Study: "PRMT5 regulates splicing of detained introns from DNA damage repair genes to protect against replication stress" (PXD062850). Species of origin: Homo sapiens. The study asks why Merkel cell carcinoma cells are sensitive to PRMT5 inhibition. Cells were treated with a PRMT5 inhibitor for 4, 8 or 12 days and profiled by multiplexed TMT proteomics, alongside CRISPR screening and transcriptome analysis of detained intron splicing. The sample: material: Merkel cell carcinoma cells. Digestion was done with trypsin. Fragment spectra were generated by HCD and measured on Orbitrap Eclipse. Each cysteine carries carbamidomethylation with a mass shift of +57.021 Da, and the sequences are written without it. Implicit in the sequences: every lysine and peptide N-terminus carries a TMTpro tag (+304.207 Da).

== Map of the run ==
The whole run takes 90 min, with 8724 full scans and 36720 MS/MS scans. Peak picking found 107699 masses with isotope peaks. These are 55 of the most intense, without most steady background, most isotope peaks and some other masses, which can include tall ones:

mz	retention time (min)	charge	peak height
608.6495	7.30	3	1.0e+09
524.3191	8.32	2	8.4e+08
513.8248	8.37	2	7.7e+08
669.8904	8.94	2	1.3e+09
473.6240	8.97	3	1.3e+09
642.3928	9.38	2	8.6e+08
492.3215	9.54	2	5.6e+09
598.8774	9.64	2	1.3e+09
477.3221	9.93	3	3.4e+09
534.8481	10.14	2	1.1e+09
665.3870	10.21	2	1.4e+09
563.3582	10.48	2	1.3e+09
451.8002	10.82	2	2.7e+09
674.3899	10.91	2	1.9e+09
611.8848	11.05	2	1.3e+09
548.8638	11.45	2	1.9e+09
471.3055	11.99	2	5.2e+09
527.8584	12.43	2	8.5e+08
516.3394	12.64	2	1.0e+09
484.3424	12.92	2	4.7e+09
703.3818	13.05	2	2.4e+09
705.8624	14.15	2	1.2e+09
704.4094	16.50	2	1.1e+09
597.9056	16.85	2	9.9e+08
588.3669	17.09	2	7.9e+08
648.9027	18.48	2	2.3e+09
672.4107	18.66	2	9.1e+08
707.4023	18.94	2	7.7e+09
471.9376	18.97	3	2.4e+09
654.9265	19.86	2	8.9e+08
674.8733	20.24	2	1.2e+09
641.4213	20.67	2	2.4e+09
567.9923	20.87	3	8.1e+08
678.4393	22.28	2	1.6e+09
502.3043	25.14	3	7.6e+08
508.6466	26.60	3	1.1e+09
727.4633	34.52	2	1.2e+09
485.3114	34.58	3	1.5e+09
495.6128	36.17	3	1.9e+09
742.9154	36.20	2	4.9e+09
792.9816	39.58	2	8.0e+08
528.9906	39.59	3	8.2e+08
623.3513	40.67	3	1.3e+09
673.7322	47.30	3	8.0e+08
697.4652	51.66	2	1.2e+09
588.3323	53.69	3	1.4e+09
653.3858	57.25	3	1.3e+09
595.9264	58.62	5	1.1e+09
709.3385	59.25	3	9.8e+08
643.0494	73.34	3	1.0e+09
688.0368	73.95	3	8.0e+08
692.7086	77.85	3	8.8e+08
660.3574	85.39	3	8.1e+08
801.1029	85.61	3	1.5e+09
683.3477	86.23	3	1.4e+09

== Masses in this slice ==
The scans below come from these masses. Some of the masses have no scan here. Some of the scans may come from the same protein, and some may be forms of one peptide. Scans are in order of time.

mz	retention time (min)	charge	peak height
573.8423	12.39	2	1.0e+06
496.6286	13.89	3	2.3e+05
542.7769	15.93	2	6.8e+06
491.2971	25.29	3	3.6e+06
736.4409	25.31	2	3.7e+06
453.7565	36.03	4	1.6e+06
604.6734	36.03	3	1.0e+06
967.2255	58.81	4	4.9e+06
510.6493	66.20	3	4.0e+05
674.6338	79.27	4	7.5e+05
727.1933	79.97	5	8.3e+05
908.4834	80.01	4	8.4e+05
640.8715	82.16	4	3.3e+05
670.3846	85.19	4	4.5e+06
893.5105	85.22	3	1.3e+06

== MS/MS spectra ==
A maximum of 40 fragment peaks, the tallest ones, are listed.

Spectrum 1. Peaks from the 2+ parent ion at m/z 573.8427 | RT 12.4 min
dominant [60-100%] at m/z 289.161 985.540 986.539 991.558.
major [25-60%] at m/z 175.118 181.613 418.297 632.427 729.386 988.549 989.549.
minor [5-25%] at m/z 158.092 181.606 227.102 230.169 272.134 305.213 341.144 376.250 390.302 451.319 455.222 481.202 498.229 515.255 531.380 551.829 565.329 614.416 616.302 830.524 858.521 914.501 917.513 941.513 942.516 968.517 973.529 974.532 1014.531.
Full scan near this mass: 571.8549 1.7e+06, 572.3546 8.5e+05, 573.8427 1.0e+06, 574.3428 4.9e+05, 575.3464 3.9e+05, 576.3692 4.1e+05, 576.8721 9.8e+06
Putative IDs:
  ILTPENR [very high, 99%]
Assigned peaks:
| m/z | ion |
|---|---|
| 289.16 | y2 |
| 632.43 | b3 |
| 418.30 | b1 |
| 175.12 | y1 |
| 729.39 | y6 |
| 531.38 | b2 |
| 858.52 | b5 |
| 498.23 | y4-NH3 |
| 515.26 | y4 |
| 272.13 | y2-NH3 |
| 390.30 | a1 |
| 305.21 | cleaved tag |
| 565.33 | p-NH3++ |
| 614.42 | b3-H2O |
| 158.09 | y1-NH3 |
| 341.14 | int(PEN) |
| 616.30 | y5 |
| 830.52 | a5 |
| 227.10 | int(PE) |

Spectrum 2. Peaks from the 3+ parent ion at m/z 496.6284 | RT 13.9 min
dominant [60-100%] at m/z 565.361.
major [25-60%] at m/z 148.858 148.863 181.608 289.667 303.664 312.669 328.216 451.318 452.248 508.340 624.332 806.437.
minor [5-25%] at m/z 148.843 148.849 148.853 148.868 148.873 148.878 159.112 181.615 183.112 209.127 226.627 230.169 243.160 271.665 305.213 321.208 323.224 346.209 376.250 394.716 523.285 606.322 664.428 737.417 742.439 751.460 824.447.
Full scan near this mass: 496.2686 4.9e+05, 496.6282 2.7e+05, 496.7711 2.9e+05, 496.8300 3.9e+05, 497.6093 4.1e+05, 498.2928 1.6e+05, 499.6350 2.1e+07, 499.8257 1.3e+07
Putative IDs:
  M[Oxidation]ATLSVGGK [very high, 99%]
Assigned peaks:
| m/z | ion |
|---|---|
| 565.36 | y3 |
| 624.33 | b3 |
| 508.34 | y2 |
| 451.32 | y1 |
| 806.44 | b5-H2O |
| 452.25 | b1 |
| 606.32 | b3-H2O |
| 523.29 | b2 |
| 305.21 | cleaved tag |
| 824.45 | b5 |
| 751.46 | y5 |
| 737.42 | b4 |
| 664.43 | y4 |

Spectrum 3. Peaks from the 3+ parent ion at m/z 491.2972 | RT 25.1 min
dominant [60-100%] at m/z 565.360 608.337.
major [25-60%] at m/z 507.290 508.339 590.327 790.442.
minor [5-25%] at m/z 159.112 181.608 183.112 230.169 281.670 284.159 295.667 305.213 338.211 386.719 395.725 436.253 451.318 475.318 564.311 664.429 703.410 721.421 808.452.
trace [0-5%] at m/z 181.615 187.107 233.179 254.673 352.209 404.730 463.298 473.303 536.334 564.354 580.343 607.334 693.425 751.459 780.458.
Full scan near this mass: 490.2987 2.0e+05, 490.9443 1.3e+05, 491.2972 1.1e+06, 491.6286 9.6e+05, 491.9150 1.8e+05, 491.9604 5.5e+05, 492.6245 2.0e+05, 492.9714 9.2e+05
Compared with scan 2, this peptide measures about 15.99 Da lighter. Recurring here: scan 2's y1, y2, y3, y4 and y5. Shifted by that mass: that scan's b1 to 436.25, b2 to 507.29, b3 to 608.34, b4 to 721.42, b5 to 808.45.
Putative IDs:
  MATLSVGGK [very high, 99%]
Assigned peaks:
| m/z | ion |
|---|---|
| 565.36 | y3 |
| 608.34 | b3 |
| 790.44 | b5-H2O |
| 507.29 | b2 |
| 508.34 | y2 |
| 590.33 | b3-H2O |
| 808.45 | b5 |
| 436.25 | b1 |
| 721.42 | b4 |
| 451.32 | y1 |
| 159.11 | int(SV-CO) |
| 305.21 | cleaved tag |
| 664.43 | y4 |
| 703.41 | b4-H2O |
| 751.46 | y5 |
| 580.34 | a3 |
| 693.43 | a4 |
| 187.11 | int(SV) |
| 254.67 | y2++ |
| 780.46 | a5 |

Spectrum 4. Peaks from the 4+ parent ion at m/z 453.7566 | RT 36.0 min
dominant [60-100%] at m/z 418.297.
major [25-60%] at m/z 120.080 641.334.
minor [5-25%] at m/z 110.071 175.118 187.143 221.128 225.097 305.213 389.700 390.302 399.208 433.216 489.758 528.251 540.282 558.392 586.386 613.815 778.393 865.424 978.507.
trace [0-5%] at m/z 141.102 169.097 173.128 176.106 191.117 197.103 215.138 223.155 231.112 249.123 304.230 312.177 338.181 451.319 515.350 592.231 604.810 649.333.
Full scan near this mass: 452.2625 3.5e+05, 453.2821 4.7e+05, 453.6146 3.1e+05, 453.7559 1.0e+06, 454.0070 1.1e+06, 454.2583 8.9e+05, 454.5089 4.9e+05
Putative IDs:
  LPAFTLSHLESHR [very high, 99%]
Assigned peaks:
| m/z | ion |
|---|---|
| 418.30 | b1 |
| 120.08 | F immonium |
| 641.33 | y5 |
| 390.30 | a1 |
| 586.39 | b3 |
| 305.21 | cleaved tag |
| 865.42 | y7 |
| 528.25 | y4 |
| 389.70 | y6++ |
| 433.22 | y7++ |
| 187.14 | int(TL-CO) |
| 175.12 | y1 |
| 778.39 | y6 |
| 225.10 | int(SH) |
| 540.28 | y9++ |
| 399.21 | y3 |
| 110.07 | H immonium |
| 489.76 | y8++ |
| 978.51 | y8 |
| 613.82 | y10++ |
| 558.39 | a3 |
| 221.13 | int(FT-CO) |
| 338.18 | int(LSH) |
| 231.11 | int(FT-H2O) |
| 141.10 | int(PA-CO) |
| 604.81 | y10-H2O++ |
| 169.10 | int(PA) |
| 515.35 | b2 |
| 649.33 | y11++ |
| 197.10 | int(SH-CO) |
| 249.12 | int(FT) |
| 312.18 | y2 |
| 215.14 | int(TL) |

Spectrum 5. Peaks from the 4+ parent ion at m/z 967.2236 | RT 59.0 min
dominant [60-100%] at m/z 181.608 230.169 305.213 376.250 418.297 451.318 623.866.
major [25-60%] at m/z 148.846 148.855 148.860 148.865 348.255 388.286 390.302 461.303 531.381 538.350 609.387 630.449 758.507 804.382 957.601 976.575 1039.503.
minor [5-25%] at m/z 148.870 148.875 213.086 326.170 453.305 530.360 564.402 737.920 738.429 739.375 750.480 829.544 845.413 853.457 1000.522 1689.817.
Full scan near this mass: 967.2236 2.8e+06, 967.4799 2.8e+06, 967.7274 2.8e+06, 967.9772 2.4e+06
Putative IDs:
  APKPEDIDEEDDDVPDLVENFDEASK with a sodium ion in place of a proton (+21.982 Da) (unlocalised) [high, 90%]
Assigned peaks:
| m/z | ion |
|---|---|
| 305.21 | cleaved tag |
| 376.25 | b1 |
| 451.32 | y1 |
| 623.87 | b6++ |
| 538.35 | y2 |
| 348.26 | a1 |
| 609.39 | y3 |
| 1039.50 | b13++ |
| 738.43 | y4 |
| 453.31 | b3++ |
| 853.46 | y5 |
| 326.17 | int(PDL) |
| 845.41 | y12++ |
| 737.92 | b8++ |
| 739.38 | y10++ |
| 1689.82 | y12 |
| 1000.52 | y6 |

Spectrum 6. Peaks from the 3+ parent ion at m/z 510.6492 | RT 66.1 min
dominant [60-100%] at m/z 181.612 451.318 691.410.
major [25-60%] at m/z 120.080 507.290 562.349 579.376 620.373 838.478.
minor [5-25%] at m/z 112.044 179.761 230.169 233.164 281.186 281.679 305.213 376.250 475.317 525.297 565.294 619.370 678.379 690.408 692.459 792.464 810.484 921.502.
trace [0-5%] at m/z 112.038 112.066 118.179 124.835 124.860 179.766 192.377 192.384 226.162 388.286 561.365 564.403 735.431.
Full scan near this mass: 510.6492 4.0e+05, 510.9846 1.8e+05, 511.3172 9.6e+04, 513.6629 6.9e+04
Putative IDs:
  AMLAFLQK [very high, 99%]
Assigned peaks:
| m/z | ion |
|---|---|
| 691.41 | b4 |
| 451.32 | y1 |
| 620.37 | b3 |
| 120.08 | F immonium |
| 579.38 | y2 |
| 507.29 | b2 |
| 838.48 | b5 |
| 562.35 | y2-NH3 |
| 376.25 | b1 |
| 281.68 | y2-NH3++ |
| 305.21 | cleaved tag |
| 692.46 | y3 |
| 810.48 | a5 |
| 226.16 | y1++ |
| 561.37 | y2-H2O |

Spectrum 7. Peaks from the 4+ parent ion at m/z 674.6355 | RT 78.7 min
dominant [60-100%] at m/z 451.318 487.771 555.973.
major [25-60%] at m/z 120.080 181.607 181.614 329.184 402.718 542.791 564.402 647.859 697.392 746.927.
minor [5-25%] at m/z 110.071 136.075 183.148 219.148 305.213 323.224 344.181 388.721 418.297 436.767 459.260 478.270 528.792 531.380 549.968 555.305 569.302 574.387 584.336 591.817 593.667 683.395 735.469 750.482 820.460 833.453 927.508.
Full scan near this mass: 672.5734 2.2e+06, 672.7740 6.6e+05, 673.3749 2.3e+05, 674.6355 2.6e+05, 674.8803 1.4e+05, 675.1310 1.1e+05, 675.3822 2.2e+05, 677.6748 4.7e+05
Putative IDs:
  VVM[Oxidation]APHEPLVVFVDNYIK via the M+1 peak [very high, 98%]
Assigned peaks:
| m/z | ion |
|---|---|
| 451.32 | y1 |
| 746.93 | b11++ |
| 564.40 | y2 |
| 697.39 | b10++ |
| 542.79 | b7++ |
| 120.08 | F immonium |
| 647.86 | b9++ |
| 136.08 | Y immonium |
| 820.46 | b12++ |
| 478.27 | b6++ |
| 110.07 | H immonium |
| 305.21 | cleaved tag |
| 927.51 | b14++ |

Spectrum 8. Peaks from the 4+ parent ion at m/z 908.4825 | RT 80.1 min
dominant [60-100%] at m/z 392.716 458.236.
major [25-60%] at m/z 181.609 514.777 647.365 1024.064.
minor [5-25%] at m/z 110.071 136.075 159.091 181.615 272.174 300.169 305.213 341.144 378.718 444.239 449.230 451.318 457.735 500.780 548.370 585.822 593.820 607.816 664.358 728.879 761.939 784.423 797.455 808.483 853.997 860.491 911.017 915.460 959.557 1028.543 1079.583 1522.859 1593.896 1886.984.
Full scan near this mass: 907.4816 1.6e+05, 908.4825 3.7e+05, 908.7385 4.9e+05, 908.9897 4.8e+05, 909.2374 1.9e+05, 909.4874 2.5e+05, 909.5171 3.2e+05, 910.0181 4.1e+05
Putative IDs:
  NIDHMLWLEQPENIATCIALRPYPK [high, 90%]
Assigned peaks:
| m/z | ion |
|---|---|
| 392.72 | b4++ |
| 458.24 | b5++ |
| 514.78 | b6++ |
| 647.37 | b3 |
| 1024.06 | y15++ |
| 607.82 | b7++ |
| 664.36 | b8++ |
| 797.46 | y11++ |
| 784.42 | b4 |
| 110.07 | H immonium |
| 341.14 | int(PEN) |
| 728.88 | b9++ |
| 548.37 | y2 |
| 915.46 | b5 |
| 1079.58 | y16-NH3++ |
| 136.08 | Y immonium |
| 159.09 | W immonium |
| 1028.54 | b6 |
| 305.21 | cleaved tag |
| 1593.90 | y11 |
| 300.17 | int(LW) |
| 449.23 | b5-H2O++ |
| 911.02 | y13++ |
| 808.48 | y4 |
| 761.94 | y10++ |
| 272.17 | int(LW-CO) |
| 1522.86 | y10 |
| 451.32 | y1 |
| 854.00 | y12++ |

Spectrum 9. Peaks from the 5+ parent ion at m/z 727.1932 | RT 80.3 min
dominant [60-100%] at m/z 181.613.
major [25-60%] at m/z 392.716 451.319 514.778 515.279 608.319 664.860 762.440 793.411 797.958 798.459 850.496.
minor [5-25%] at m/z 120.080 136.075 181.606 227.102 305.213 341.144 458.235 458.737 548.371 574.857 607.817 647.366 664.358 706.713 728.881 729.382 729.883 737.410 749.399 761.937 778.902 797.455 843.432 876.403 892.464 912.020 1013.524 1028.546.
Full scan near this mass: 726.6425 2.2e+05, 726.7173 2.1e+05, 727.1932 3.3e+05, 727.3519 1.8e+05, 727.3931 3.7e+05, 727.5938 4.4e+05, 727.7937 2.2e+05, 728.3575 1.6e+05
Putative IDs:
  NIDHMLWLEQPENIATCIALRPYPK via the M+1 peak [very high, 98%]
Assigned peaks:
| m/z | ion |
|---|---|
| 451.32 | y1 |
| 762.44 | y10++ M+1 |
| 515.28 | b6++ M+1 |
| 798.46 | y11++ M+2 |
| 514.78 | b6++ |
| 797.96 | y11++ M+1 |
| 392.72 | b4++ |
| 608.32 | b7++ M+1 |
| 664.86 | b8++ M+1 |
| 458.74 | b5++ M+1 |
| 607.82 | b7++ |
| 664.36 | b8++ |
| 729.88 | b9++ M+2 |
| 136.08 | Y immonium |
| 341.14 | int(PEN) |
| 729.38 | b9++ M+1 |
| 458.24 | b5++ |
| 728.88 | b9++ |
| 761.94 | y10++ |
| 647.37 | b3 |
| 1028.55 | b6 |
| 305.21 | cleaved tag |
| 574.86 | y7++ |
| 548.37 | y2 |
| 797.46 | y11++ |

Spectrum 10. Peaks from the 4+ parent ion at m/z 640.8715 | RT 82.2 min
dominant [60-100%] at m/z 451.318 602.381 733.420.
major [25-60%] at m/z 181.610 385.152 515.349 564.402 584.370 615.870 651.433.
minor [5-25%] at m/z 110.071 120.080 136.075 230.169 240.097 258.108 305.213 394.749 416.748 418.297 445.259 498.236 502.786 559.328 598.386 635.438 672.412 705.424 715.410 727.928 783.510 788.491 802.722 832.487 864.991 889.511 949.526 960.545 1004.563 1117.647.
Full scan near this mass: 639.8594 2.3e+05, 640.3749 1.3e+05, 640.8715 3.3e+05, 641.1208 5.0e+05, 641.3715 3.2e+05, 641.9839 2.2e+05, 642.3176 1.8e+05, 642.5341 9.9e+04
Putative IDs:
  PISMVGAEQLLLDTHSLK [high, 90%]
  IPSMVGAEQLLLDTHSLK [very low, 10%]
Assigned peaks for the leading candidate:
| m/z | ion |
|---|---|
| 733.42 | b4 |
| 602.38 | b3 |
| 451.32 | y1 |
| 651.43 | y3 |
| 584.37 | b3-H2O |
| 564.40 | y2 |
| 615.87 | y8++ |
| 515.35 | b2 |
| 715.41 | b4-H2O |
| 864.99 | y13++ |
| 305.21 | cleaved tag |
| 394.75 | y4++ |
| 258.11 | int(EQ) |
| 832.49 | b5 |
| 788.49 | y4 |
| 727.93 | y10-NH3++ |
| 559.33 | y7++ |
| 502.79 | y6++ |
| 1004.56 | y6 |
| 889.51 | b6 |
| 672.41 | y9++ |
| 1117.65 | y7 |
| 240.10 | int(EQ-H2O) |
| 705.42 | a4 |
| 960.55 | b7 |
| 110.07 | H immonium |

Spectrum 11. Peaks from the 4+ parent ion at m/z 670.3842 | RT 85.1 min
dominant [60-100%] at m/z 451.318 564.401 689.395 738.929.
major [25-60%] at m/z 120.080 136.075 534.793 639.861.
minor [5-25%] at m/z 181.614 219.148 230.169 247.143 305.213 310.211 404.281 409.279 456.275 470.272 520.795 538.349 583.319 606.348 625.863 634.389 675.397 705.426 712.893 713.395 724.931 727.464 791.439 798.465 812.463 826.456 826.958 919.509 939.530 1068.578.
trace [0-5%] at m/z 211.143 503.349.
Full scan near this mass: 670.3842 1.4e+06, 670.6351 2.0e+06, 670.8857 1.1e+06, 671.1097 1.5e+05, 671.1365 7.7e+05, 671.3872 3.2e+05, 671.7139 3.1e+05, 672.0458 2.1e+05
Putative IDs:
  VVMAPHEPLVVFVDNYIK [very high, 99%]
Assigned peaks:
| m/z | ion |
|---|---|
| 451.32 | y1 |
| 689.40 | b10++ |
| 738.93 | b11++ |
| 564.40 | y2 |
| 534.79 | b7++ |
| 639.86 | b9++ |
| 120.08 | F immonium |
| 136.08 | Y immonium |
| 705.43 | b4 |
| 470.27 | b6++ |
| 812.46 | b12++ |
| 583.32 | b8++ |
| 1068.58 | b7 |
| 219.15 | int(VF-CO) |
| 919.51 | b14++ |
| 310.21 | int(PLV) |
| 727.46 | y3 |
| 634.39 | b3 |
| 305.21 | cleaved tag |
| 939.53 | b6 |
| 247.14 | int(VF) |
| 404.28 | b1 |
| 409.28 | int(PLVV) |
| 503.35 | b2 |
| 211.14 | int(PL) |

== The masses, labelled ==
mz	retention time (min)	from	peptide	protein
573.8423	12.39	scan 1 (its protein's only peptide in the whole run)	ILTPENR	EFEMP1 (or a close relative) (rests on one peptide)
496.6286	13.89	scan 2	M[Oxidation]ATLSVGGK	MRPL3
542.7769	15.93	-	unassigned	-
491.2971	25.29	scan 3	MATLSVGGK	MRPL3
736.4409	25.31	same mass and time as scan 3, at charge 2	MATLSVGGK	MRPL3
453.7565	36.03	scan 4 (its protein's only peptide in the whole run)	LPAFTLSHLESHR	NCLN (rests on one peptide)
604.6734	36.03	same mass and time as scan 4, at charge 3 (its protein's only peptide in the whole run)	LPAFTLSHLESHR	NCLN (rests on one peptide)
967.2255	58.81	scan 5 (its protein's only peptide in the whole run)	APKPEDIDEEDDDVPDLVENFDEASK, carrying a sodium ion in place of a proton (+21.982 Da) at an undetermined site	BTF3L4 (rests on one peptide)
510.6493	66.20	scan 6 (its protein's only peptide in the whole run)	AMLAFLQK	PAFAH2 (rests on one peptide)
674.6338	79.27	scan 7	VVM[Oxidation]APHEPLVVFVDNYIK via the M+1 peak	VPS53
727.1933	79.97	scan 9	NIDHMLWLEQPENIATCIALRPYPK via the M+1 peak	PTRHD1
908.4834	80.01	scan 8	NIDHMLWLEQPENIATCIALRPYPK	PTRHD1
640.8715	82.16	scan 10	PISMVGAEQLLLDTHSLK	VPS53
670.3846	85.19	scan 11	VVMAPHEPLVVFVDNYIK	VPS53
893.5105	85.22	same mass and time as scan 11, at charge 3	VVMAPHEPLVVFVDNYIK	VPS53

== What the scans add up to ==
- Scans 7, 10 and 11: 2 peptides of Vacuolar protein sorting-associated protein 53 homolog (VPS53, Q5VIR6). These scans cover residues 687-704 and 742-759 of its 832 residues.